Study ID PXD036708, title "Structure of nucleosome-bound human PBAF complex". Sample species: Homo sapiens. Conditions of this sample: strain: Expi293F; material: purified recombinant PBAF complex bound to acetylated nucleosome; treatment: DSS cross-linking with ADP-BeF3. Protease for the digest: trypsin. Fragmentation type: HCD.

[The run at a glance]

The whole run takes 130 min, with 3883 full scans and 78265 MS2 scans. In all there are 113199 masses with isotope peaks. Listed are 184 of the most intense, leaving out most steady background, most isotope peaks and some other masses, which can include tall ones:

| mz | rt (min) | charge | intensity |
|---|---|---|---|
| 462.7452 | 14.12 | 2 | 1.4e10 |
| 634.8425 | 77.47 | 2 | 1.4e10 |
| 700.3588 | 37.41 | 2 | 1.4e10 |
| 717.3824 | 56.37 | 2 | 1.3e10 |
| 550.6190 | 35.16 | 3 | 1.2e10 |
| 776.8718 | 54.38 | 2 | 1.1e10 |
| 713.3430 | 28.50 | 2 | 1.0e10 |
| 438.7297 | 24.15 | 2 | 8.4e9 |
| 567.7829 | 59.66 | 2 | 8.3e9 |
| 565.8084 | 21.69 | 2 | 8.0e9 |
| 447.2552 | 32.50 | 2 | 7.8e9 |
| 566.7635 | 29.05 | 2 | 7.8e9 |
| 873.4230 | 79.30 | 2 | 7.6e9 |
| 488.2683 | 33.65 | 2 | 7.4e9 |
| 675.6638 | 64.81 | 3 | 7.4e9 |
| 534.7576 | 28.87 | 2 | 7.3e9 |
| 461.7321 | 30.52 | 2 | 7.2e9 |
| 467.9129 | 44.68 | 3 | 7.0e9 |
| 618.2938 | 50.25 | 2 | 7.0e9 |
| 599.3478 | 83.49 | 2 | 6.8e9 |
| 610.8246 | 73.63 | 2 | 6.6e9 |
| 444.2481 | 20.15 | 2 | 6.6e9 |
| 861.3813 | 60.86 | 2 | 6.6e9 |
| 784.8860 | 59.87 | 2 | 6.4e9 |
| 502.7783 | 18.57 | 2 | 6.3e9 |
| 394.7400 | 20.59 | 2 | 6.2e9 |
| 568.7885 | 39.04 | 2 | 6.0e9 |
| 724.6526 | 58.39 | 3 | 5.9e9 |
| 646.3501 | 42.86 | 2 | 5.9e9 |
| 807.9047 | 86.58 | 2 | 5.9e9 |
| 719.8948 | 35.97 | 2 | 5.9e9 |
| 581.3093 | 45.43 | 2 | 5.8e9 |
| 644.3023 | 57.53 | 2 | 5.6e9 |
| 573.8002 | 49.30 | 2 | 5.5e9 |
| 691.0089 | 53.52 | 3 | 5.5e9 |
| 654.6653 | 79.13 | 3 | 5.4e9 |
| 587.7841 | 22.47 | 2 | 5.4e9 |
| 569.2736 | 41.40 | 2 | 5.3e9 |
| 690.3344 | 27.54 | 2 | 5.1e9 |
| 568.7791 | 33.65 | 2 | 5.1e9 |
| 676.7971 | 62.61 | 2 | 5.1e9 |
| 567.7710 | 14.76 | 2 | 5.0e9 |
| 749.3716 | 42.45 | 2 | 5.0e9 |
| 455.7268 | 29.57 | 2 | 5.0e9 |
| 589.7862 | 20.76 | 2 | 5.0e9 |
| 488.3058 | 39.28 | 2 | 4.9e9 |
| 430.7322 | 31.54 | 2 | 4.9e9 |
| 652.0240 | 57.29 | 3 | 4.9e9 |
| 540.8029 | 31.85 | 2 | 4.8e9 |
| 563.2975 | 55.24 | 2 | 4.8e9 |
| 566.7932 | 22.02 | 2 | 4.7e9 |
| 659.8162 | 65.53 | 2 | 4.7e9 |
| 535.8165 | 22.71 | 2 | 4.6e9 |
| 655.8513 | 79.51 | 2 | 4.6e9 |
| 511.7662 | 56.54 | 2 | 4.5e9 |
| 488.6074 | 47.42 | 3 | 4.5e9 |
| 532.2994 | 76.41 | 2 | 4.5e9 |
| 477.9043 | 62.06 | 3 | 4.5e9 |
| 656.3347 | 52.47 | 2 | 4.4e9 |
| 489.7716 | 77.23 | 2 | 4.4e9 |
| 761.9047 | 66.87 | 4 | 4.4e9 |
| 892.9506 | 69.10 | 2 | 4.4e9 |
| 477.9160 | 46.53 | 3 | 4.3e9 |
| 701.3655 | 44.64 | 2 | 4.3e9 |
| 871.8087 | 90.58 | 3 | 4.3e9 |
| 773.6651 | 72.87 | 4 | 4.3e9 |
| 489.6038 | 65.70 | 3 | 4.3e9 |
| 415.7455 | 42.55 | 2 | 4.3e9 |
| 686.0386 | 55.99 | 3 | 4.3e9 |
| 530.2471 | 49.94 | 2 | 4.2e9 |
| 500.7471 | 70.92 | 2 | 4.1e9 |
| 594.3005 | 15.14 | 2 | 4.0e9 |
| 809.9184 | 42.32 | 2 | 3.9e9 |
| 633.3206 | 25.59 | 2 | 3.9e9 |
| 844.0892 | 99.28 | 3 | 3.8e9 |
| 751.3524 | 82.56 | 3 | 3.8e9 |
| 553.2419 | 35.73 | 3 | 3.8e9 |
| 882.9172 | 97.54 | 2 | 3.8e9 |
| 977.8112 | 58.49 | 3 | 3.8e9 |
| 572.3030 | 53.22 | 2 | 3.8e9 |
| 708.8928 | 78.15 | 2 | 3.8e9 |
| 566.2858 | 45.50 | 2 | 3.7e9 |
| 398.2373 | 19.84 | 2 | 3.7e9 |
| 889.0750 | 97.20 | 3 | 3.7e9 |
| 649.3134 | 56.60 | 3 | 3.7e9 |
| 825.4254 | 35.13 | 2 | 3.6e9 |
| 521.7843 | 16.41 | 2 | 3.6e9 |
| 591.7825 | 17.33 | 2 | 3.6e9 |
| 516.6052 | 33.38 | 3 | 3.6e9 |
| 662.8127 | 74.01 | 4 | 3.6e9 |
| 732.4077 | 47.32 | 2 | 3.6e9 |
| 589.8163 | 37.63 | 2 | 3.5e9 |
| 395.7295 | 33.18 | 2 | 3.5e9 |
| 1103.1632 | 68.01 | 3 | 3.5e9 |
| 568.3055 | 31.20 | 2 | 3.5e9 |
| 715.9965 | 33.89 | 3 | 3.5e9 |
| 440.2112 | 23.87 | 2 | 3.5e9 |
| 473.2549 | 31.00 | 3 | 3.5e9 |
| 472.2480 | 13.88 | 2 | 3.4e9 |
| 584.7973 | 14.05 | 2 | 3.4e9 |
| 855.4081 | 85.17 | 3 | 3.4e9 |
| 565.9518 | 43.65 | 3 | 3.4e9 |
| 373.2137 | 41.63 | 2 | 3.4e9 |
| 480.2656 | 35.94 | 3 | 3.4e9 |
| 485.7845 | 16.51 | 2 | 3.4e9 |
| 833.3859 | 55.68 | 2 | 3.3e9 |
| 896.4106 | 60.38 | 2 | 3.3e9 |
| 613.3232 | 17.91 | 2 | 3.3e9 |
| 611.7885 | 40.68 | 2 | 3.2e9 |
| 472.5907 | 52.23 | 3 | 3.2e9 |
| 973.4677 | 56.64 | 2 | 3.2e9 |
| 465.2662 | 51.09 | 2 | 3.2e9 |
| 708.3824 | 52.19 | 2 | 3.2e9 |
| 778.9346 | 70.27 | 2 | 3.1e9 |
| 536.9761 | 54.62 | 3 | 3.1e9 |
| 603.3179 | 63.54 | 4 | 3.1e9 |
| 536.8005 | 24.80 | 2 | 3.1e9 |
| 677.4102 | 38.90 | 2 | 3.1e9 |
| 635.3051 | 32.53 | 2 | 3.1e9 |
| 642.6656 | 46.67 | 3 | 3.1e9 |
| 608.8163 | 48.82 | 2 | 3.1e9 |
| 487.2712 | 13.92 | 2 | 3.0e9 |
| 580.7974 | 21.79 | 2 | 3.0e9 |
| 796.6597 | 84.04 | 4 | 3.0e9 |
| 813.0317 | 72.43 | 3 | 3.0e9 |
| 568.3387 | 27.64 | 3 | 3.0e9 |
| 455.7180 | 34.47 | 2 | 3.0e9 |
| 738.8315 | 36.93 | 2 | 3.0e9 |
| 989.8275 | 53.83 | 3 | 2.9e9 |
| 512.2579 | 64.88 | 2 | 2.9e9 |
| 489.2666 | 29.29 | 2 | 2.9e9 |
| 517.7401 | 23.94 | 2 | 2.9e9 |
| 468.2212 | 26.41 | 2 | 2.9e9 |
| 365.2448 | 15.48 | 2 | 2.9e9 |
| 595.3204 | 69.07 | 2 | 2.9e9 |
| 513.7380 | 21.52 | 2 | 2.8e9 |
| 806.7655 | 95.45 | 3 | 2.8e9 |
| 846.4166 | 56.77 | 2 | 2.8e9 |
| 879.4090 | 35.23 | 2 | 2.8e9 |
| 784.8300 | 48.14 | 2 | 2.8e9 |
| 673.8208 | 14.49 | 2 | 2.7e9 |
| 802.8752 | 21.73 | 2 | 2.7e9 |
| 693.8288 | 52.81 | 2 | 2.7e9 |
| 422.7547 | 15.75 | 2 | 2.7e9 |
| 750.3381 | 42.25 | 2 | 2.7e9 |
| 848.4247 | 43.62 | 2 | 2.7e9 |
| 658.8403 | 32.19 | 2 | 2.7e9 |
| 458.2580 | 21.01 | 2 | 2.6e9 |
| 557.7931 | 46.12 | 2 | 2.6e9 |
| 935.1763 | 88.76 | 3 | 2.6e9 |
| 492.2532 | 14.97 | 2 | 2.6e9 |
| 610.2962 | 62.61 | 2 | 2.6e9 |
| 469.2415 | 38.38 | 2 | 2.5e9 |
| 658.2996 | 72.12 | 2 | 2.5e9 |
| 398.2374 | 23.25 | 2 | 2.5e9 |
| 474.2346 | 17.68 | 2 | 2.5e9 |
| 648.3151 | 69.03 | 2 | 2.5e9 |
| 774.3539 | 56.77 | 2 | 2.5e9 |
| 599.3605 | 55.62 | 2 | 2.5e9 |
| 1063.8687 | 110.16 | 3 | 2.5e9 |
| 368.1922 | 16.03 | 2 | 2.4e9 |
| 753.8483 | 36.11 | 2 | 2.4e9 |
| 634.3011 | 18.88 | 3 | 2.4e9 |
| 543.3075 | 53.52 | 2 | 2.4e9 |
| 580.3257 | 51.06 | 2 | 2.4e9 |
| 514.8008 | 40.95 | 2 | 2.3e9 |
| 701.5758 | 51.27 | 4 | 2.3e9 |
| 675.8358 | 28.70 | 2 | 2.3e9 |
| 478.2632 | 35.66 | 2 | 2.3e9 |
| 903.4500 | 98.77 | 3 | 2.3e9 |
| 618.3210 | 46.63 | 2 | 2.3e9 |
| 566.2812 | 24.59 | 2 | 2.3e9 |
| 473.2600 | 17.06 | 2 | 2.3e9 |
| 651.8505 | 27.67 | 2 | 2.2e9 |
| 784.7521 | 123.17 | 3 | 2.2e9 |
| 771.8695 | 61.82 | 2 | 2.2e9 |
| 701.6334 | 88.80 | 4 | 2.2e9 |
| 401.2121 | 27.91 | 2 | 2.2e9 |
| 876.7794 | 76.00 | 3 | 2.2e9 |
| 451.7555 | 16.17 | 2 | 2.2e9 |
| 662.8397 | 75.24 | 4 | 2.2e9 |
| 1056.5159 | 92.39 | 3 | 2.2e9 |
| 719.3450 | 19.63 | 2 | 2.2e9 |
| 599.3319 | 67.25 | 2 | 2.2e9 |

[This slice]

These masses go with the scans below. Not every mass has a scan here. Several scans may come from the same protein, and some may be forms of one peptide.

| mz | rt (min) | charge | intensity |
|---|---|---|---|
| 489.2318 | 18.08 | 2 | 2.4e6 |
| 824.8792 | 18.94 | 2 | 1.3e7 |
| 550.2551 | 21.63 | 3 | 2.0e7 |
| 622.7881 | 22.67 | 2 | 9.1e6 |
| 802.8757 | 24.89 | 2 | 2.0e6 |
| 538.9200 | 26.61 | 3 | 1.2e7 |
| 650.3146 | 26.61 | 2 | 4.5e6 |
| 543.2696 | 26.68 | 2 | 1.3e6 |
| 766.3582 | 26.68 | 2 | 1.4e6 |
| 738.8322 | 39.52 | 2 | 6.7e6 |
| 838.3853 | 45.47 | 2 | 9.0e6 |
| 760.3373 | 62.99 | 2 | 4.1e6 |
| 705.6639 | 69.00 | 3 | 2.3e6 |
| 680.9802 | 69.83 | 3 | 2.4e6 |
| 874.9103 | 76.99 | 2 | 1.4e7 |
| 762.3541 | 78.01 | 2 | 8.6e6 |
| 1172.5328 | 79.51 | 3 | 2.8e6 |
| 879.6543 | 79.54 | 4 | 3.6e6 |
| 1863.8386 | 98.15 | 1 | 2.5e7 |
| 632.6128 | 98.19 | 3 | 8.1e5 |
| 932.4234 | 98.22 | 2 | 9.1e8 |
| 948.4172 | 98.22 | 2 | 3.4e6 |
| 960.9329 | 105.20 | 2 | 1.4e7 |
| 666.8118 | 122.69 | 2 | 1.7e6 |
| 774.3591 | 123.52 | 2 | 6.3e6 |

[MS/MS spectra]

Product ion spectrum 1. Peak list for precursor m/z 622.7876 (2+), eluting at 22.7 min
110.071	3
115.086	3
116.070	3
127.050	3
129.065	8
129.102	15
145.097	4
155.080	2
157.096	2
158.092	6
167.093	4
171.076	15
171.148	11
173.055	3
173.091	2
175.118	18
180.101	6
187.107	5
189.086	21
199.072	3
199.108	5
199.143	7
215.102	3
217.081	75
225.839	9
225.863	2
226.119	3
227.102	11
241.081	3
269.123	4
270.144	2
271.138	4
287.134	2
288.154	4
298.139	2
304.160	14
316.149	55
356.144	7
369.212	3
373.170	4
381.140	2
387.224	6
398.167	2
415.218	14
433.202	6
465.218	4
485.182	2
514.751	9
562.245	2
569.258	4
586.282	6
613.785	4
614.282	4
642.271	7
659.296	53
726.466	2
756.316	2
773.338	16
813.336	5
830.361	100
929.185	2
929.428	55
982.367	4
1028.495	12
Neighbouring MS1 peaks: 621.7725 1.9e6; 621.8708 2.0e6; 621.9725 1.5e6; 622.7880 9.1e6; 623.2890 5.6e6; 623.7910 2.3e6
Fragment matches: {"129.102": "internal VG-CO", "157.096": "internal VG", "158.092": "y1-NH3", "171.148": "internal VV-CO", "175.118": "y1", "187.107": "internal DV-CO", "189.086": "a2", "199.072": "b2-H2O", "199.108": "internal PE-CO", "199.143": "internal VV", "215.102": "internal DV", "217.081": "b2", "227.102": "internal PE", "269.123": "internal GNP", "271.138": "internal VGN", "287.134": "y2-NH3", "288.154": "a3", "298.139": "b3-H2O", "304.160": "y2", "316.149": "b3", "356.144": "internal PEE", "387.224": "a4", "398.167": "internal GNPE", "415.218": "b4", "433.202": "y3", "465.218": "y8++", "485.182": "internal PEEE", "514.751": "y9++", "562.245": "y4", "569.258": "b6-NH3", "586.282": "b6", "613.785": "precursor-H2O++", "614.282": "precursor-H2O++ M+1", "642.271": "y5-NH3", "659.296": "y5", "756.316": "y6-NH3", "773.338": "y6", "813.336": "y7-NH3", "830.361": "y7", "929.428": "y8", "1028.495": "y9"}
Ranking:
  TDVVGNPEEER, very strong

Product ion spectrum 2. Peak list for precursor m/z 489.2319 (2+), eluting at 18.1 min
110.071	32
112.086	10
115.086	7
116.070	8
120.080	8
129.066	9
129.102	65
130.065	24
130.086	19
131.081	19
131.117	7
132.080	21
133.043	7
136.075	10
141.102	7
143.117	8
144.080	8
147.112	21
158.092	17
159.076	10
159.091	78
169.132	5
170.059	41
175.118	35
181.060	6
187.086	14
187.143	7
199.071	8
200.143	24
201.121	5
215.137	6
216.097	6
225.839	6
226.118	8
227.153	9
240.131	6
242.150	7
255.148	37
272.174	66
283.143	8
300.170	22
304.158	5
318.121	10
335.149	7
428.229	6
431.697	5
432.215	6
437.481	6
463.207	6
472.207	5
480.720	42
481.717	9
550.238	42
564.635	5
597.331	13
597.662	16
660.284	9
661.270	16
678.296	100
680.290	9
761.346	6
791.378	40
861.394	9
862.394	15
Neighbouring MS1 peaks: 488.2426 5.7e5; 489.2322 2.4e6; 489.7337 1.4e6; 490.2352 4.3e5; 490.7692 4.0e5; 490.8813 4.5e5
Fragment matches: {"112.086": "imm. R-NH3", "133.043": "imm. C(cam)", "158.092": "y1-NH3", "159.091": "imm. W", "175.118": "y1", "216.097": "internal QS", "242.150": "internal LQ", "272.174": "a2", "300.170": "b2", "318.121": "y2-NH3", "335.149": "y2", "428.229": "b3", "463.207": "y3", "480.720": "precursor-NH3++", "550.238": "y4", "660.284": "y5-H2O", "661.270": "y5-NH3", "678.296": "y5", "791.378": "y6"}
Ranking:
  WLQSQC(+57.02)R, very strong

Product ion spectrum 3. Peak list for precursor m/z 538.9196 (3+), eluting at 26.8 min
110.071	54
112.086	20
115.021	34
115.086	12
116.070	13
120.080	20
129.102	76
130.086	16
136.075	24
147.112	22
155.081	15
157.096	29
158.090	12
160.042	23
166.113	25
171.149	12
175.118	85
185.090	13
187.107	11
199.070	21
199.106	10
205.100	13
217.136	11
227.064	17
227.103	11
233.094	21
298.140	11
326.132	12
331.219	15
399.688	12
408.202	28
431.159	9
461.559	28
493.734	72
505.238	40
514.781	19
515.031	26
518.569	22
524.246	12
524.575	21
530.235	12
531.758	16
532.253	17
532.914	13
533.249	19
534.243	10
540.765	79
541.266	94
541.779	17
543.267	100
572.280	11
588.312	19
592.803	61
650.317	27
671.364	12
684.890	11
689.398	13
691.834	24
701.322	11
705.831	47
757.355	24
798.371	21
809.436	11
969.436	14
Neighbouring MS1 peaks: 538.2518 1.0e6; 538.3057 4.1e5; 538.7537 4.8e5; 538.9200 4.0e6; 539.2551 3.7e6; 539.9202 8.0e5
Fragment matches: {"112.086": "imm. R-NH3", "158.090": "y1-NH3", "166.113": "y2++", "175.118": "y1", "205.100": "a2", "233.094": "b2", "298.140": "internal T(-18.01)DV", "331.219": "y2", "399.688": "y6-NH3++", "408.202": "y6++", "431.159": "b4", "461.559": "y12+++", "493.734": "y8++", "505.238": "y13+++", "532.914": "precursor-H2O+++", "533.249": "precursor-NH3+++", "543.267": "y9++", "572.280": "y4-NH3", "592.803": "y10++", "650.317": "y11++", "691.834": "y12++", "701.322": "y5-NH3", "757.355": "y13++", "798.371": "y6-NH3", "969.436": "y8-NH3"}
Ranking:
  TMT(-18.01)DVVGNPEEERR, strong

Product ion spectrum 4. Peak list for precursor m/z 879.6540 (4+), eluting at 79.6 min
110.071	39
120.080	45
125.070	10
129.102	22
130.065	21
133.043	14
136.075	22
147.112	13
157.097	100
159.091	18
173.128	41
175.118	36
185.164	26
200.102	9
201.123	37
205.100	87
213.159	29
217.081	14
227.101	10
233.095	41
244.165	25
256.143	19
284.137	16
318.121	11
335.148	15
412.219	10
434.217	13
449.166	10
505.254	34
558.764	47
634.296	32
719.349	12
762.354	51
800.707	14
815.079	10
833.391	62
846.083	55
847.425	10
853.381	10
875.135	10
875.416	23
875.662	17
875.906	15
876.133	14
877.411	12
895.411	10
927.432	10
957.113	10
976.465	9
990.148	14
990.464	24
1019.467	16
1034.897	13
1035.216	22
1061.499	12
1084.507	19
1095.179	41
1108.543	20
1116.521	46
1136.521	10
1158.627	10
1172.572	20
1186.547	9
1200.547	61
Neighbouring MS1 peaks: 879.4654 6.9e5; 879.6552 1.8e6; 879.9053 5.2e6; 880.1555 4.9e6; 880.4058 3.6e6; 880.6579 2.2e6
Against scan 3, the neutral mass is about 1900.85 Da heavier. Shared peaks include scan 3's b2 and y1. Shifted by that mass, divided by the ion's charge: scan 3's y12+++ to 1095.179 (y27+++ here).
Fragment matches: {"120.080": "imm. F", "129.102": "internal VG-CO", "133.043": "imm. C(cam)", "136.075": "imm. Y", "157.097": "internal VG", "159.091": "imm. W", "175.118": "y1", "200.102": "internal AQ", "205.100": "a2", "217.081": "internal TD", "227.101": "internal PE", "233.095": "b2", "256.143": "internal PW-CO", "284.137": "internal PW", "318.121": "y2-NH3", "335.148": "y2", "434.217": "y3", "449.166": "b4", "505.254": "y4", "558.764": "y9++", "634.296": "y5", "762.354": "y6", "800.707": "b20+++", "833.391": "y7", "957.113": "y23+++", "1019.467": "y8", "1061.499": "y26+++", "1095.179": "y27+++", "1116.521": "y9", "1136.521": "b19++", "1200.547": "b20++"}
Ranking:
  TMTDVVGNPEEERRAEFYFQPWAQEAVC(+57.02)R, very strong

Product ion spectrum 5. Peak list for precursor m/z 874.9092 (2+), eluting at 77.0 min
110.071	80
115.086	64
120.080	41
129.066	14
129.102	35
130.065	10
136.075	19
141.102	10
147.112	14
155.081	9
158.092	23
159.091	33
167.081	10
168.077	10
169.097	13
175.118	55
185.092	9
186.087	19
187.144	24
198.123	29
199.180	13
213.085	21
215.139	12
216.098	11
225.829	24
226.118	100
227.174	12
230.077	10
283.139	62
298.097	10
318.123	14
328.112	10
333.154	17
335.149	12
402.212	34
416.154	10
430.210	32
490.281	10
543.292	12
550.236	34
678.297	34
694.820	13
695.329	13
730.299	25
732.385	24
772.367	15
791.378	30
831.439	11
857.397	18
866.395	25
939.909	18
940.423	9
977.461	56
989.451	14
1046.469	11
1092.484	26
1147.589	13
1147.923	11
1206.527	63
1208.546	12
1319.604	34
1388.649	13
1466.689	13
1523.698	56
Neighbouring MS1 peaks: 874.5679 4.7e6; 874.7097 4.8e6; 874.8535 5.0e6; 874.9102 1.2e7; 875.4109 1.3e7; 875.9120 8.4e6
Compared with scan 2, this peptide measures about 771.35 Da heavier. The peaks in common include that scan's y1, y2, y4, y5 and y6.
Fragment matches: {"120.080": "imm. F", "158.092": "y1-NH3", "159.091": "imm. W", "175.118": "y1", "186.087": "internal QG", "198.123": "a2", "216.098": "internal QS", "226.118": "b2", "230.077": "internal ND", "283.139": "b3", "318.123": "y2-NH3", "333.154": "internal QGF", "335.149": "y2", "402.212": "a4", "416.154": "internal NDW", "430.210": "b4", "543.292": "b5", "550.236": "y4", "678.297": "y5", "772.367": "b7", "791.378": "y6", "866.395": "precursor-NH3++", "940.423": "b8-H2O", "977.461": "y7", "1092.484": "y8", "1206.527": "y9", "1319.604": "y10", "1466.689": "y11", "1523.698": "y12"}
Ranking:
  PQGFINDWLQSQC(+57.02)R, very strong

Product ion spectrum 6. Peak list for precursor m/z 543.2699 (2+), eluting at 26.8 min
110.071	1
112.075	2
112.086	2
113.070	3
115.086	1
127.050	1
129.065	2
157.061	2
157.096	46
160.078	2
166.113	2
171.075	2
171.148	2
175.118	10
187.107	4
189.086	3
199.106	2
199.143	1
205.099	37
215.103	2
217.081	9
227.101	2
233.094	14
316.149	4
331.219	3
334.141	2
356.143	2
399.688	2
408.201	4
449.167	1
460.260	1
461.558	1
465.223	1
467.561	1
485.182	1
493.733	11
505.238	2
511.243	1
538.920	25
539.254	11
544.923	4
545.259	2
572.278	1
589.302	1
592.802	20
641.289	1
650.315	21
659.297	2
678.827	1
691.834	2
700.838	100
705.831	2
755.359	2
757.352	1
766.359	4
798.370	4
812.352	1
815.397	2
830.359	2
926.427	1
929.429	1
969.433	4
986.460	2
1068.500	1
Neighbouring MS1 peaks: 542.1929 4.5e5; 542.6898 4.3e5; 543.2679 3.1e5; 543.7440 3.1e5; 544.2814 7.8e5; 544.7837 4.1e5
Compared with scan 3, the neutral mass is about 529.21 Da lighter. Recurring here: scan 3's y1, y2, y6++ and y8++.
Fragment matches: {"112.086": "imm. R-NH3", "157.096": "b2", "175.118": "y1", "331.219": "y2", "356.143": "internal PEE", "399.688": "y6-NH3++", "408.201": "y6++", "460.260": "y3", "465.223": "y7++", "485.182": "internal PEEE", "493.733": "y8++", "572.278": "y4-NH3", "589.302": "y4", "641.289": "internal PEEER", "798.370": "y6-NH3", "815.397": "y6", "969.433": "y8-NH3", "986.460": "y8"}
Ranking:
  VGNPEEERR, very strong

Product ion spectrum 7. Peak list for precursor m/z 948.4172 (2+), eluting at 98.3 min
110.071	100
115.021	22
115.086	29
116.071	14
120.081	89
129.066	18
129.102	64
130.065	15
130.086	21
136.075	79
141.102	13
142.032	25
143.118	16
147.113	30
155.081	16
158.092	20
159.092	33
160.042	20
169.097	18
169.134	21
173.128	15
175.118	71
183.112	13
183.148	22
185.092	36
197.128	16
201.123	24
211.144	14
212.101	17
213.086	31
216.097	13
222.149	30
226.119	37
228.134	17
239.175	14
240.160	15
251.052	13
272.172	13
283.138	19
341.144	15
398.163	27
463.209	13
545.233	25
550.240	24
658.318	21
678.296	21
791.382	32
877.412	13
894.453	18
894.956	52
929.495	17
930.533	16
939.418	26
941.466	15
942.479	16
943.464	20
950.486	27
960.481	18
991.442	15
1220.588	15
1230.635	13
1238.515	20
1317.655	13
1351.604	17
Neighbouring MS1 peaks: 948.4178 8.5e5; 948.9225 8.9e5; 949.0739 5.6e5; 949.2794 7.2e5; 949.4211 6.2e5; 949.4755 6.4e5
Compared with scan 5, this peptide measures about 147.02 Da heavier. The peaks in common include scan 5's y1, y4, y5 and y6.
Fragment matches: {"120.081": "imm. F", "158.092": "y1-NH3", "159.092": "imm. W", "175.118": "y1", "185.092": "a2", "213.086": "b2", "283.138": "internal PQG", "341.144": "b3", "398.163": "b4", "463.209": "y3", "545.233": "b5", "550.240": "y4", "658.318": "b6", "678.296": "y5", "791.382": "y6", "939.418": "precursor-H2O++", "991.442": "y7-H2O", "1238.515": "y9", "1351.604": "y10"}
Ranking:
  DPQGFINDW(+31.99)LQSQC(+57.02)R, strong

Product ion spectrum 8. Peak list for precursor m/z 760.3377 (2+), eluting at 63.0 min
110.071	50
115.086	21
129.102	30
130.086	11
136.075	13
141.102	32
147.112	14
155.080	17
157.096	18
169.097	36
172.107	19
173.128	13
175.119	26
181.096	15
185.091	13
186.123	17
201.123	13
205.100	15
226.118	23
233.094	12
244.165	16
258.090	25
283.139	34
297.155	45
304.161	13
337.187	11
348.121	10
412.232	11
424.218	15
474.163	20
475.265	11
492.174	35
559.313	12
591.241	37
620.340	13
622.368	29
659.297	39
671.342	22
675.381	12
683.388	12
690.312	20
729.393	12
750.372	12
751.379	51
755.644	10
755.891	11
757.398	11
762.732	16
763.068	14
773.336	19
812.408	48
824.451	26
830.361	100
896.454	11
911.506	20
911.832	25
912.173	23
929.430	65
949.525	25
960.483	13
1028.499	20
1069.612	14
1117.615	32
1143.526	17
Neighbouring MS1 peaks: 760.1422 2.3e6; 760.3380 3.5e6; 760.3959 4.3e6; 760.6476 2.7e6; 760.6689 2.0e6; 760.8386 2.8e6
Against scan 1, the neutral mass is about 275.10 Da heavier. The peaks in common include that scan's y1, y2, y5, y6, y7, y8 and y9. Moved by the same mass: scan 1's b2 to 492.174 (b4 here), b3 to 591.241 (b5 here), b4 to 690.312 (b6 here).
Fragment matches: {"175.119": "y1", "258.090": "b2-H2O", "304.161": "y2", "348.121": "internal MTD", "474.163": "b4-H2O", "492.174": "b4", "591.241": "b5", "659.297": "y5", "690.312": "b6", "773.336": "y6", "830.361": "y7", "929.430": "y8", "1028.499": "y9", "1143.526": "y10"}
Ranking:
  (+43.01)-TMTDVVGNPEEER, strong

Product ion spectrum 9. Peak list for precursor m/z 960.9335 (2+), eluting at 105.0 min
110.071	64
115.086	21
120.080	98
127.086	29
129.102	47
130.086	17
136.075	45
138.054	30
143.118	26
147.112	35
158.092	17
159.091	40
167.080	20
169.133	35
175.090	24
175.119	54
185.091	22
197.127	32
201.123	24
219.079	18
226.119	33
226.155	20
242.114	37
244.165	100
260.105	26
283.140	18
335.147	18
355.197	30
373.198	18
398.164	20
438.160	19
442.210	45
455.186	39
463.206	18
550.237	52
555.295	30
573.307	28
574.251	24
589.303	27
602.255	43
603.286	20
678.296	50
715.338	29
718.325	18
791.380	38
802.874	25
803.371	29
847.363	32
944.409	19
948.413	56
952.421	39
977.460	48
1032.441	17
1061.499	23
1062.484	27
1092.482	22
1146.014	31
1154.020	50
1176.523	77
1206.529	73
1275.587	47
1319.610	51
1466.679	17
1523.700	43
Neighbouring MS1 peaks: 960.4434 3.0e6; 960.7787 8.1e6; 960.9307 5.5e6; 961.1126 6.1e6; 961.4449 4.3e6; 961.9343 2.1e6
Against scan 7, the neutral mass is about 25.03 Da heavier. Recurring here: scan 7's y1, y3, y4, y5 and y6.
Fragment matches: {"120.080": "imm. F", "158.092": "y1-NH3", "159.091": "imm. W", "175.119": "y1", "242.114": "a2", "283.140": "internal PQG", "335.147": "y2", "398.164": "b3", "438.160": "b4-NH3", "455.186": "b4", "463.206": "y3", "550.237": "y4", "602.255": "b5", "678.296": "y5", "715.338": "b6", "791.380": "y6", "944.409": "b8", "952.421": "precursor-NH3++", "977.460": "y7", "1092.482": "y8", "1206.529": "y9", "1319.610": "y10", "1466.679": "y11", "1523.700": "y12"}
Ranking:
  (+57.02)-DPQGFINDWLQSQC(+57.02)R, moderate

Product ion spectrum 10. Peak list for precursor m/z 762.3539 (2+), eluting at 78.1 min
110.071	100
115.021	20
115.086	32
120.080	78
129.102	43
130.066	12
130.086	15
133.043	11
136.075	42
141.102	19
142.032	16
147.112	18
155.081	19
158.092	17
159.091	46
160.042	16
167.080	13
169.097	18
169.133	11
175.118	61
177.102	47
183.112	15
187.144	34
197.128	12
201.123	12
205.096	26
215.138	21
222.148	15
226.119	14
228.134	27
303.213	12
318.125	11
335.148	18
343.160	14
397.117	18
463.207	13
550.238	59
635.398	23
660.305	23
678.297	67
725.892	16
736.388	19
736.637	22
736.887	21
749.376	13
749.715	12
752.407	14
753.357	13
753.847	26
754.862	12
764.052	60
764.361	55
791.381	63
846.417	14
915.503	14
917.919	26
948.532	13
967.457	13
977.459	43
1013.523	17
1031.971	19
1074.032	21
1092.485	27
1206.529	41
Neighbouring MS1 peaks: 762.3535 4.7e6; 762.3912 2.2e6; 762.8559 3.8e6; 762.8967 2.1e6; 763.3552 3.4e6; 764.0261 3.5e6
Against scan 5, this peptide measures about 225.11 Da lighter. The peaks in common include scan 5's y1, y2, y4, y5, y6, y7, y8 and y9. Moved by the same mass: that scan's b4 to 205.096 (b2 here).
Fragment matches: {"120.080": "imm. F", "133.043": "imm. C(cam)", "158.092": "y1-NH3", "159.091": "imm. W", "175.118": "y1", "177.102": "a2", "205.096": "b2", "228.134": "internal IN", "318.125": "y2-NH3", "335.148": "y2", "343.160": "internal IND", "463.207": "y3", "550.238": "y4", "660.305": "y10++", "678.297": "y5", "753.847": "precursor-NH3++", "791.381": "y6", "846.417": "b7", "977.459": "y7", "1092.485": "y8", "1206.529": "y9"}
Ranking:
  GFINDWLQSQC(+57.02)R, very strong

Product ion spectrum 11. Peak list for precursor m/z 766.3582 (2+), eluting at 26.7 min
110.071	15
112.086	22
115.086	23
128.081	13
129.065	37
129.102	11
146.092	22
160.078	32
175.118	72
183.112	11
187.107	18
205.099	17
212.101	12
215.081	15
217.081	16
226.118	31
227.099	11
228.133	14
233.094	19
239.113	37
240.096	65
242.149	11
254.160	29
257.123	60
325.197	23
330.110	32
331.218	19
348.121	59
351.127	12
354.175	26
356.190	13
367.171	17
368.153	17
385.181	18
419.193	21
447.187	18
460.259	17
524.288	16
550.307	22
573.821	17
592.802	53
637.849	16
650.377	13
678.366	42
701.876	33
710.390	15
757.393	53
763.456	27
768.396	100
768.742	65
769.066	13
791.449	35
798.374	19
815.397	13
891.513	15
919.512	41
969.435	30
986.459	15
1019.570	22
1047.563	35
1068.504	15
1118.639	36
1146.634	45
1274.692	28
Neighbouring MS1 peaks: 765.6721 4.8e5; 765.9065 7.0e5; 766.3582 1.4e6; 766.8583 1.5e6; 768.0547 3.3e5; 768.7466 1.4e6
Relative to scan 6, the neutral mass is about 446.18 Da heavier. The two peak together, so the shorter may have broken off the longer in the ion source. The peaks in common include scan 6's y1, y2, y3, y6 and y8.
Fragment matches: {"112.086": "imm. R-NH3", "175.118": "y1", "205.099": "a2", "215.081": "b2-H2O", "233.094": "b2", "330.110": "b3-H2O", "331.218": "y2", "348.121": "b3", "419.193": "a4", "447.187": "b4", "460.259": "y3", "592.802": "y10++", "798.374": "y6-NH3", "815.397": "y6", "969.435": "y8-NH3", "986.459": "y8", "1068.504": "y9-NH3"}
Ranking:
  MTDVVGNPEEERR, very strong

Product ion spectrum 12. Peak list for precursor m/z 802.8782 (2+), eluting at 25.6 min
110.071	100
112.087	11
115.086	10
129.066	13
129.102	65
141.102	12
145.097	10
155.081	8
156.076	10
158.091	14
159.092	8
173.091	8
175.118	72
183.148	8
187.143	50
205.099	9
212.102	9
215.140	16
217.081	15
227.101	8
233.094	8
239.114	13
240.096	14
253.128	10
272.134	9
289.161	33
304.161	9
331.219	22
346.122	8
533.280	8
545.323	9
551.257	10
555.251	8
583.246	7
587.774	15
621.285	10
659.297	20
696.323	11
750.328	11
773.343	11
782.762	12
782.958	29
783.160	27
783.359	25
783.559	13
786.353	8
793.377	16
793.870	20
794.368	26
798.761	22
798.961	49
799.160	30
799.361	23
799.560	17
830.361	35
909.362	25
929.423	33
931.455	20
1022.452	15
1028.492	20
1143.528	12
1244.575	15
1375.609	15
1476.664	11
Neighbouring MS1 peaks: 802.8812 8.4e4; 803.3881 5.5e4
Compared with scan 1, the neutral mass is about 360.18 Da heavier. The peaks in common include that scan's y1, y2, y5, y6, y7, y8 and y9.
Fragment matches: {"112.087": "imm. R-NH3", "158.091": "y1-NH3", "175.118": "y1", "304.161": "y2", "659.297": "y5", "773.343": "y6", "793.870": "precursor-H2O++", "794.368": "precursor-NH3++", "830.361": "y7", "929.423": "y8", "1028.492": "y9", "1143.528": "y10", "1244.575": "y11", "1375.609": "y12", "1476.664": "y13"}
Ranking:
  KTMTDVVGNPEEER, very strong

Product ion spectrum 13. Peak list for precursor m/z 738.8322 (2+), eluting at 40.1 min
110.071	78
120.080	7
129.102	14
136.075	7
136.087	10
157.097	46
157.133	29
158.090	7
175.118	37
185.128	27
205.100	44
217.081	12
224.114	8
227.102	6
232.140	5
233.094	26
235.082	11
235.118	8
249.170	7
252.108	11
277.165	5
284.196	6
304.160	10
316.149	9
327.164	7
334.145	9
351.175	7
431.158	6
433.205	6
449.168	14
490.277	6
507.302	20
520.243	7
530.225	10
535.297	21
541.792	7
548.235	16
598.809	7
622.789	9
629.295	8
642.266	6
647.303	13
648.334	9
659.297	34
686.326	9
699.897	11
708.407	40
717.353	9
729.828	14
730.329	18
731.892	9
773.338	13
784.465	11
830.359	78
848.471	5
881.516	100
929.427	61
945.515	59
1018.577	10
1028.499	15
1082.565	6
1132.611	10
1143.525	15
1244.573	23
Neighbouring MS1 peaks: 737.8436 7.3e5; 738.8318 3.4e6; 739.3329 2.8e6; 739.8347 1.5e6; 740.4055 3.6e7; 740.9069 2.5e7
Relative to scan 8, this peptide measures about 43.01 Da lighter. Shared peaks include that scan's y1, y2, y5, y6, y7, y8, y9 and y10. Shifted by that mass: scan 8's b4 to 449.168, b5 to 548.235, b6 to 647.303.
Fragment matches: {"129.102": "internal VG-CO", "157.097": "internal VG", "158.090": "y1-NH3", "175.118": "y1", "205.100": "a2", "217.081": "internal TD", "227.102": "internal PE", "233.094": "b2", "304.160": "y2", "316.149": "internal TDV", "334.145": "b3", "431.158": "b4-H2O", "433.205": "y3", "449.168": "b4", "520.243": "a5", "530.225": "b5-H2O", "548.235": "b5", "622.789": "y11++", "629.295": "b6-H2O", "642.266": "y5-NH3", "647.303": "b6", "659.297": "y5", "729.828": "precursor-H2O++", "730.329": "precursor-H2O++ M+1", "773.338": "y6", "830.359": "y7", "929.427": "y8", "1028.499": "y9", "1143.525": "y10", "1244.573": "y11"}
Ranking:
  TMTDVVGNPEEER, very strong

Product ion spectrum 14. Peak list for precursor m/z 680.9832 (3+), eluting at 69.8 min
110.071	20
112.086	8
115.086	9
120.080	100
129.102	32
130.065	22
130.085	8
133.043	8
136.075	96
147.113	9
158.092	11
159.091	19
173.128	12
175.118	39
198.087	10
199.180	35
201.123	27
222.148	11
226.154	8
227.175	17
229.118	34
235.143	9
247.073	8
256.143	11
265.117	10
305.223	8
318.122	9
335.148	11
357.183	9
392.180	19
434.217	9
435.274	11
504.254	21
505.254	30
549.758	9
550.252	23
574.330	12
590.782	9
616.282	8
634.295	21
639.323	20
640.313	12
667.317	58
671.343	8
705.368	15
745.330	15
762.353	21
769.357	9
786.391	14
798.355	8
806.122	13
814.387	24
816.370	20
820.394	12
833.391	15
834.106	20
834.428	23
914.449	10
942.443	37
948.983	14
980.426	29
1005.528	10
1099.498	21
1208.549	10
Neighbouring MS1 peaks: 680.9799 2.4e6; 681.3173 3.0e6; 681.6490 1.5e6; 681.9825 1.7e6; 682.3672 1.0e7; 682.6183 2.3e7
Fragment matches: nothing assigned
Ranking: none found

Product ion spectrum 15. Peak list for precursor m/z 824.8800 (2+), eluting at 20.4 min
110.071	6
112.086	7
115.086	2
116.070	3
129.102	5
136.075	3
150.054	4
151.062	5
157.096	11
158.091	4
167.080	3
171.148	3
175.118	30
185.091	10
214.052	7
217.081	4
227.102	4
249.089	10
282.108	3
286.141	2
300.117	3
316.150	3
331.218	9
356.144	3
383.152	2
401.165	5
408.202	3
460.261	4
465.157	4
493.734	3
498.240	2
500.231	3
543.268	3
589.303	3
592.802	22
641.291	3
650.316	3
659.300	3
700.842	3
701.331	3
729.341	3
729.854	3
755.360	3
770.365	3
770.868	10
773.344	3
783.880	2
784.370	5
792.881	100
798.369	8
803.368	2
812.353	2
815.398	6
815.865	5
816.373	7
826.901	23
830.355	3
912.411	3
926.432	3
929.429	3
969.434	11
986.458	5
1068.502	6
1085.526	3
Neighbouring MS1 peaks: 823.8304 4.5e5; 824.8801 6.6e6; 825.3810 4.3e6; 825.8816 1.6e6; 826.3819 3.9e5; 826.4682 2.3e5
Relative to scan 3, this peptide measures about 34.01 Da heavier. The peaks in common include scan 3's y1, y2, y8++, y9++, y10++ and y11++.
Fragment matches: {"112.086": "imm. R-NH3", "158.091": "y1-NH3", "175.118": "y1", "185.091": "b2-CH4SO", "249.089": "b2", "286.141": "b3-CH4SO", "316.150": "internal TDV", "331.218": "y2", "356.144": "internal PEE", "401.165": "b4-CH4SO", "460.261": "y3", "493.734": "y8++", "500.231": "b5-CH4SO", "543.268": "y9++", "589.303": "y4", "592.802": "y10++", "641.291": "internal PEEER", "650.316": "y11++", "700.842": "y12++", "770.365": "b8-CH4SO", "792.881": "precursor-CH4SO++", "798.369": "y6-NH3", "815.398": "y6", "816.373": "precursor-NH3++", "912.411": "y7-NH3", "969.434": "y8-NH3", "986.458": "y8", "1068.502": "y9-NH3", "1085.526": "y9"}
Ranking:
  TM(+15.99)TDVVGNPEEERR, very strong

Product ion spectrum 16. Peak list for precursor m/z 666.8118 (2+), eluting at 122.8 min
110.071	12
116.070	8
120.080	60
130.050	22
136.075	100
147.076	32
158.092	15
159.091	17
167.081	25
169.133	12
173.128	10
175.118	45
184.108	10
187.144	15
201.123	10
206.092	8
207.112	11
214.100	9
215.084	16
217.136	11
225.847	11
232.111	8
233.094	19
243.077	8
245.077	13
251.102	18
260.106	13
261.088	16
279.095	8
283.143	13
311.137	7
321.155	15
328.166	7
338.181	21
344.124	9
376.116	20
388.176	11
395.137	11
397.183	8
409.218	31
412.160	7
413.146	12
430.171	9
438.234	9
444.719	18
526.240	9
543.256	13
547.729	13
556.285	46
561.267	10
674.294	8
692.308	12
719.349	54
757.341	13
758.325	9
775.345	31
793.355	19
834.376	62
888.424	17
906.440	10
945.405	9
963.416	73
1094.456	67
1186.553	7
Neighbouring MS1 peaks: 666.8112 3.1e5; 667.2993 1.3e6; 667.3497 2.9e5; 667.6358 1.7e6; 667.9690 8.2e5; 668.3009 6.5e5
Fragment matches: nothing assigned
Ranking: no reliable match

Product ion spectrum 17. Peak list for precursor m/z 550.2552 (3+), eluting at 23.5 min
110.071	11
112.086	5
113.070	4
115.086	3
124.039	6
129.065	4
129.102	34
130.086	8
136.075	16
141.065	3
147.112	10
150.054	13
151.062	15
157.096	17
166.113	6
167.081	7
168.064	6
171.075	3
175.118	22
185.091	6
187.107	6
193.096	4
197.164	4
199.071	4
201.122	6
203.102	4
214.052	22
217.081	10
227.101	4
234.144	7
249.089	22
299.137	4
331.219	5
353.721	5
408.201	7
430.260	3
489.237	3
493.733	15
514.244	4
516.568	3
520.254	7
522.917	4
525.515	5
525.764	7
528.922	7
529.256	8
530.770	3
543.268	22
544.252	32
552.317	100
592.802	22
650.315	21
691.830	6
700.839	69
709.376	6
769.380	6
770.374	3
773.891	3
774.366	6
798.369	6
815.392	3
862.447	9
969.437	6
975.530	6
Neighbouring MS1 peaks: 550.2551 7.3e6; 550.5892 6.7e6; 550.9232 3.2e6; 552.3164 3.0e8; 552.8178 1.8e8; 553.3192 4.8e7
Same neutral mass as scan 15, at another charge, but 3 min later. The peaks in common include that scan's y1, y2, y6, y8++, y9++, y10++, y11++ and y12++.
Fragment matches: {"112.086": "imm. R-NH3", "166.113": "y2++", "175.118": "y1", "185.091": "b2-CH4SO", "249.089": "b2", "331.219": "y2", "408.201": "y6++", "493.733": "y8++", "528.922": "precursor-CH4SO+++", "529.256": "precursor-CH4SO+++ M+1", "543.268": "y9++", "544.252": "precursor-H2O+++", "592.802": "y10++", "650.315": "y11++", "691.830": "y12-H2O++", "700.839": "y12++", "798.369": "y6-NH3", "815.392": "y6", "969.437": "y8-NH3"}
Ranking:
  TM(+15.99)TDVVGNPEEERR, very strong

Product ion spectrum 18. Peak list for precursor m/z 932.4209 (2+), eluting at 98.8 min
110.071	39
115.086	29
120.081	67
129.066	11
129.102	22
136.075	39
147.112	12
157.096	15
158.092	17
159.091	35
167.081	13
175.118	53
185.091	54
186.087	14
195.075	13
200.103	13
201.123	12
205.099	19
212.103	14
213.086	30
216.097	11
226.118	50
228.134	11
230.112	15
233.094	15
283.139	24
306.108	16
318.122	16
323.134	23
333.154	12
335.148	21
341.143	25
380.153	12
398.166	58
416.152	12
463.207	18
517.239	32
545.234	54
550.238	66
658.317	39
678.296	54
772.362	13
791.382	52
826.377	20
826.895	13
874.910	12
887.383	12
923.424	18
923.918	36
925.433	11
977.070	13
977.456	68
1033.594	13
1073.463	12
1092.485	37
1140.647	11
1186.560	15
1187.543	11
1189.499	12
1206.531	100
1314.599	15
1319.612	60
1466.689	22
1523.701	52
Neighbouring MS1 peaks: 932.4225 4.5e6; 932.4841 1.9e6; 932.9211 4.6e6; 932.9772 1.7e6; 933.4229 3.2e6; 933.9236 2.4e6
Compared with scan 7, this peptide measures about 31.99 Da lighter. Recurring here: scan 7's b4, b5, b6, y1, y3, y4, y5 and y6. Shifted by that mass: that scan's y9 to 1206.531, y10 to 1319.612.
Fragment matches: {"120.081": "imm. F", "158.092": "y1-NH3", "159.091": "imm. W", "175.118": "y1", "185.091": "a2", "186.087": "internal QG", "195.075": "b2-H2O", "213.086": "b2", "216.097": "internal QS", "226.118": "internal PQ", "228.134": "internal IN", "283.139": "internal PQG", "318.122": "y2-NH3", "323.134": "b3-H2O", "333.154": "internal QGF", "335.148": "y2", "341.143": "b3", "380.153": "b4-H2O", "398.166": "b4", "416.152": "internal NDW", "463.207": "y3", "517.239": "a5", "545.234": "b5", "550.238": "y4", "658.317": "b6", "678.296": "y5", "772.362": "b7", "791.382": "y6", "826.377": "y13++", "874.910": "y14++", "887.383": "b8", "923.424": "precursor-H2O++", "923.918": "precursor-NH3++", "977.456": "y7", "1073.463": "b9", "1092.485": "y8", "1186.560": "b10", "1189.499": "y9-NH3", "1206.531": "y9", "1314.599": "b11", "1319.612": "y10", "1466.689": "y11", "1523.701": "y12"}
Ranking:
  DPQGFINDWLQSQC(+57.02)R, very strong

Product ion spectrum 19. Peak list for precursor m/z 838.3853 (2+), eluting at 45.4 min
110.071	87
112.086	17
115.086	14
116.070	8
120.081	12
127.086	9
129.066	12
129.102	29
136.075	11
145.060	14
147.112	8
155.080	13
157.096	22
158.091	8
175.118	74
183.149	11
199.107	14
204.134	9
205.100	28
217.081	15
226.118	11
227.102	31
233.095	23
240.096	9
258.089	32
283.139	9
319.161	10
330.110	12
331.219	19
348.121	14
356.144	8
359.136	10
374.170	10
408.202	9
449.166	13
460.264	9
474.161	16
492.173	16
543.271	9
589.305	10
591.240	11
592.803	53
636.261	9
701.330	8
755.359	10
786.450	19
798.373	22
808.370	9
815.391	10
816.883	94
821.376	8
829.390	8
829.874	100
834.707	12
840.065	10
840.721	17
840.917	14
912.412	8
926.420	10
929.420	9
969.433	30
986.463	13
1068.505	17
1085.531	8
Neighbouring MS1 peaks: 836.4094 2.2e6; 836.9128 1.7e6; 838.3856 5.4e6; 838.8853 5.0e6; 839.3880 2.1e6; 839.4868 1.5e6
Against scan 8, this peptide measures about 156.10 Da heavier. Recurring here: that scan's b4, b5 and y1. Moved by the same mass: scan 8's y2 to 460.264 (y3 here), y5 to 815.391 (y6 here), y7 to 986.463 (y8 here), y8 to 1085.531 (y9 here).
Fragment matches: {"112.086": "imm. R-NH3", "129.102": "internal VG-CO", "145.060": "b1", "157.096": "internal VG", "158.091": "y1-NH3", "175.118": "y1", "199.107": "internal PE-CO", "205.100": "internal MT-CO", "217.081": "internal TD", "227.102": "internal PE", "233.095": "internal MT", "258.089": "b2-H2O", "330.110": "internal MTD-H2O", "331.219": "y2", "348.121": "internal MTD", "356.144": "internal PEE", "359.136": "b3-H2O", "460.264": "y3", "474.161": "b4-H2O", "492.173": "b4", "543.271": "y9++", "589.305": "y4", "591.240": "b5", "592.803": "y10++", "798.373": "y6-NH3", "815.391": "y6", "829.874": "precursor-NH3++", "912.412": "y7-NH3", "969.433": "y8-NH3", "986.463": "y8", "1068.505": "y9-NH3", "1085.531": "y9"}
Ranking:
  (+43.01)-TMTDVVGNPEEERR, strong

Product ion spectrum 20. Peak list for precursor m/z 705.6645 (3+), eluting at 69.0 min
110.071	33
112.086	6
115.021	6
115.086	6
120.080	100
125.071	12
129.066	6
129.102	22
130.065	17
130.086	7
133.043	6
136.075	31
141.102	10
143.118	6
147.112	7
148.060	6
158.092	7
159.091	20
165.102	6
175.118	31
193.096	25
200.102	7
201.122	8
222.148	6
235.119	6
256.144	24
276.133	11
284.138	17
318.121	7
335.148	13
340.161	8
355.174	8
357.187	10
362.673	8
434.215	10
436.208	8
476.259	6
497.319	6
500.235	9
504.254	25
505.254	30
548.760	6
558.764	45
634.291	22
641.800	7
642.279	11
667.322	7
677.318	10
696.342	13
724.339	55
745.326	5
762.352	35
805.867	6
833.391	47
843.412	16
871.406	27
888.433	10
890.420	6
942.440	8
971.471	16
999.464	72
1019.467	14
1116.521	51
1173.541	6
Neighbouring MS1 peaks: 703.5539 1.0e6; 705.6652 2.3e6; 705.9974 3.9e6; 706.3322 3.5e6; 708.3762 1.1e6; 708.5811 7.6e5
Fragment matches: nothing assigned
Ranking: no confident match

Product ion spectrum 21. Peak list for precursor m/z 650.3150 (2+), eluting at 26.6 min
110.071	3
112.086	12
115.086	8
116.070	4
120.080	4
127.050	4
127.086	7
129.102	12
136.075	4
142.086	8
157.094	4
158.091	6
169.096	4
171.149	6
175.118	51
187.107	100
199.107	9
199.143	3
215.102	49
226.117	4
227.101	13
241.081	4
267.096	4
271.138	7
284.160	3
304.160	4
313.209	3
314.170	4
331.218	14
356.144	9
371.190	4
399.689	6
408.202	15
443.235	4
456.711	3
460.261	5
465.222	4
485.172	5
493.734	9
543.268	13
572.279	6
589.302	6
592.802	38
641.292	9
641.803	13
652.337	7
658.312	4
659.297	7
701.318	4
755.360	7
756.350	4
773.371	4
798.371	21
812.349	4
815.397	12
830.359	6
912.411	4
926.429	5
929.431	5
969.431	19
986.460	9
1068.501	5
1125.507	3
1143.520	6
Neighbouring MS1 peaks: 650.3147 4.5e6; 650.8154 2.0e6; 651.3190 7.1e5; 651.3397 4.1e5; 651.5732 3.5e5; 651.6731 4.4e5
Relative to scan 6, this peptide measures about 214.09 Da heavier. Recurring here: that scan's y2, y3, y4, y6, y6++, y7++, y8 and y8++. Shifted by that mass: that scan's b2 to 371.190 (b4 here).
Fragment matches: {"112.086": "imm. R-NH3", "158.091": "y1-NH3", "171.149": "internal VV-CO", "175.118": "y1", "187.107": "a2", "199.107": "internal PE-CO", "199.143": "internal VV", "215.102": "b2", "227.101": "internal PE", "271.138": "internal VGN", "313.209": "y2-H2O", "314.170": "b3", "331.218": "y2", "356.144": "internal PEE", "371.190": "b4", "399.689": "y6-NH3++", "408.202": "y6++", "443.235": "y3-NH3", "456.711": "y7-NH3++", "460.261": "y3", "465.222": "y7++", "493.734": "y8++", "543.268": "y9++", "572.279": "y4-NH3", "589.302": "y4", "592.802": "y10++", "641.803": "precursor-NH3++", "701.318": "y5-NH3", "798.371": "y6-NH3", "815.397": "y6", "912.411": "y7-NH3", "929.431": "y7", "986.460": "y8", "1068.501": "y9-NH3", "1125.507": "b10"}
Ranking:
  DVVGNPEEERR, very strong

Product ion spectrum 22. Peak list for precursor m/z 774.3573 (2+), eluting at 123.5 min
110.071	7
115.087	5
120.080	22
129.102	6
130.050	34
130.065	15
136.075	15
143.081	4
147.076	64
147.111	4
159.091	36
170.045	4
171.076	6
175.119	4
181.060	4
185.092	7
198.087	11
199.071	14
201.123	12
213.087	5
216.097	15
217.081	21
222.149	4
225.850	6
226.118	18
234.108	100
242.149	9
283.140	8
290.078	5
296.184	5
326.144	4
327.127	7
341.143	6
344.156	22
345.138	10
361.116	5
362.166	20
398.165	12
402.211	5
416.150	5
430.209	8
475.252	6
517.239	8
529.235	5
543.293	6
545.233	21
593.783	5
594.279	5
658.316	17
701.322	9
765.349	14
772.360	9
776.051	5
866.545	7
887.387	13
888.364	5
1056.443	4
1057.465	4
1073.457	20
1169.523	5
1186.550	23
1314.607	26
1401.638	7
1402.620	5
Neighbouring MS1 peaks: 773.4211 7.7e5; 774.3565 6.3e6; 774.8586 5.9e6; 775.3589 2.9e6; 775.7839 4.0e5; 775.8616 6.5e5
Relative to scan 18, the neutral mass is about 316.13 Da lighter. Shared peaks include scan 18's b4, b5, b6, b7, b8, b9, b10 and b11. Moved by the same mass: that scan's y3 to 147.076 (y1 here), y4 to 234.108 (y2 here), y5 to 362.166 (y3 here), y6 to 475.252 (y4 here).
Fragment matches: {"120.080": "imm. F", "130.050": "y1-NH3", "147.076": "y1", "159.091": "imm. W", "185.092": "a2", "213.087": "b2", "216.097": "y2-H2O", "217.081": "y2-NH3", "226.118": "internal PQ", "234.108": "y2", "242.149": "internal LQ", "283.140": "internal PQG", "341.143": "b3", "344.156": "y3-H2O", "345.138": "y3-NH3", "362.166": "y3", "398.165": "b4", "430.209": "internal PQGF", "475.252": "y4", "517.239": "a5", "529.235": "internal INDW", "543.293": "internal PQGFI", "545.233": "b5", "658.316": "b6", "765.349": "precursor-H2O++", "772.360": "b7", "887.387": "b8", "1056.443": "b9-NH3", "1073.457": "b9", "1169.523": "b10-NH3", "1186.550": "b10", "1314.607": "b11", "1401.638": "b12"}
Ranking:
  DPQGFINDWLQSQ, very strong

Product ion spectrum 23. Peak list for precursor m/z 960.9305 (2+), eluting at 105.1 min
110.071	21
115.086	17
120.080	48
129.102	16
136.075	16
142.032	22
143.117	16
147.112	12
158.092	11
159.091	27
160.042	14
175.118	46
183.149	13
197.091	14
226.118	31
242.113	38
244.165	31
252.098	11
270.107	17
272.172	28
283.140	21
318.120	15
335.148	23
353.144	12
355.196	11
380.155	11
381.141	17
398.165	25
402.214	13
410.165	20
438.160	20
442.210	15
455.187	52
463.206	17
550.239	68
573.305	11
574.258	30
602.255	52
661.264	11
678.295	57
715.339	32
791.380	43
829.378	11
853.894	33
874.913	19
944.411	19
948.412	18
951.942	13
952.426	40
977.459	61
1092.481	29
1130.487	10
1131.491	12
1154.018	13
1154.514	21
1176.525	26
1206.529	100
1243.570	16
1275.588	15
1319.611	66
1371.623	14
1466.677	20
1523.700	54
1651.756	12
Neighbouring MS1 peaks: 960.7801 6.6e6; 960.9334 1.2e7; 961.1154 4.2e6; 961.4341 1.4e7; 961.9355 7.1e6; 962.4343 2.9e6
Relative to scan 18, the neutral mass is about 57.02 Da heavier. Shared peaks include scan 18's y6, y7, y8, y9, y10, y11, y12 and y14++. Moved by the same mass: scan 18's b2 to 270.107, b3 to 398.165, b4 to 455.187, b5 to 602.255, b6 to 715.339.
Fragment matches: {"120.080": "imm. F", "158.092": "y1-NH3", "159.091": "imm. W", "175.118": "y1", "226.118": "internal PQ", "242.113": "a2", "252.098": "b2-H2O", "270.107": "b2", "283.140": "internal PQG", "318.120": "y2-NH3", "335.148": "y2", "380.155": "b3-H2O", "381.141": "b3-NH3", "398.165": "b3", "438.160": "b4-NH3", "455.187": "b4", "463.206": "y3", "550.239": "y4", "574.258": "a5", "602.255": "b5", "661.264": "y5-NH3", "678.295": "y5", "715.339": "b6", "791.380": "y6", "829.378": "b7", "874.913": "y14++", "944.411": "b8", "952.426": "precursor-NH3++", "977.459": "y7", "1092.481": "y8", "1130.487": "b9", "1131.491": "b9 M+1", "1206.529": "y9", "1243.570": "b10", "1319.611": "y10", "1371.623": "b11", "1466.677": "y11", "1523.700": "y12", "1651.756": "y13"}
Ranking:
  (+57.02)-DPQGFINDWLQSQC(+57.02)R, moderate
  D(+57.02)PQGFINDWLQSQC(+57.02)R, very weak

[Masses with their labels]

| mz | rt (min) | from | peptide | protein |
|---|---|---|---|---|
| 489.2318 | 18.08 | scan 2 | WLQSQC(+57.02)R | SMARCD1 |
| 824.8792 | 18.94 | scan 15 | TM(+15.99)TDVVGNPEEERR | SMARCD1 |
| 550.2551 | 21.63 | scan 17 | TM(+15.99)TDVVGNPEEERR | SMARCD1 |
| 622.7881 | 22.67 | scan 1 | TDVVGNPEEER | SMARCD1 |
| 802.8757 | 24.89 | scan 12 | KTMTDVVGNPEEER | SMARCD1 |
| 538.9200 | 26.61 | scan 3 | TMT(-18.01)DVVGNPEEERR | SMARCD1 |
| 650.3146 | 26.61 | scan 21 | DVVGNPEEERR | SMARCD1 |
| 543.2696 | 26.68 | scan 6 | VGNPEEERR | SMARCD1 |
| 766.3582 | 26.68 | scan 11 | MTDVVGNPEEERR | SMARCD1 |
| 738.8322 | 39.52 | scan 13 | TMTDVVGNPEEER | SMARCD1 |
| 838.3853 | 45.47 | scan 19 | (+43.01)-TMTDVVGNPEEERR | SMARCD1 |
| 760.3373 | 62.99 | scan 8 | (+43.01)-TMTDVVGNPEEER | SMARCD1 |
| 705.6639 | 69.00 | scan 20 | unknown | - |
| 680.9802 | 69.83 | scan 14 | unknown | - |
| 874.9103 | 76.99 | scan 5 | PQGFINDWLQSQC(+57.02)R | SMARCD1 |
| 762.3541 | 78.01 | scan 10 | GFINDWLQSQC(+57.02)R | SMARCD1 |
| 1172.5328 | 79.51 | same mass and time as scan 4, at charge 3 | TMTDVVGNPEEERRAEFYFQPWAQEAVC(+57.02)R | SMARCD1 |
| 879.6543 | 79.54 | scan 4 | TMTDVVGNPEEERRAEFYFQPWAQEAVC(+57.02)R | SMARCD1 |
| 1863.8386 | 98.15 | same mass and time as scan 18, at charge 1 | DPQGFINDWLQSQC(+57.02)R | SMARCD1 |
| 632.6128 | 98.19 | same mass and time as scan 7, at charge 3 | DPQGFINDW(+31.99)LQSQC(+57.02)R | SMARCD1 |
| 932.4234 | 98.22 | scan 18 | DPQGFINDWLQSQC(+57.02)R | SMARCD1 |
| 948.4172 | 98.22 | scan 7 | DPQGFINDW(+31.99)LQSQC(+57.02)R | SMARCD1 |
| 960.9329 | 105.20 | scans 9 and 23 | (+57.02)-DPQGFINDWLQSQC(+57.02)R (site uncertain) | SMARCD1 |
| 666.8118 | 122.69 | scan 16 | unknown | - |
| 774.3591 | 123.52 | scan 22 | DPQGFINDWLQSQ | SMARCD1 |

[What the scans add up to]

- Scans 1, 2, 3, 4, 5, 6, 7, 8, 10, 11, 12, 13, 15, 17, 18, 19, 21, 22 and 23: 13 peptides of SWI/SNF-related matrix-associated actin-dependent regulator of chromatin subfamily D member 1 (SMARCD1, Q96GM5). These scans cover residues 447-461 and 464-493 of its 515 residues. Scan 9 may belong here too.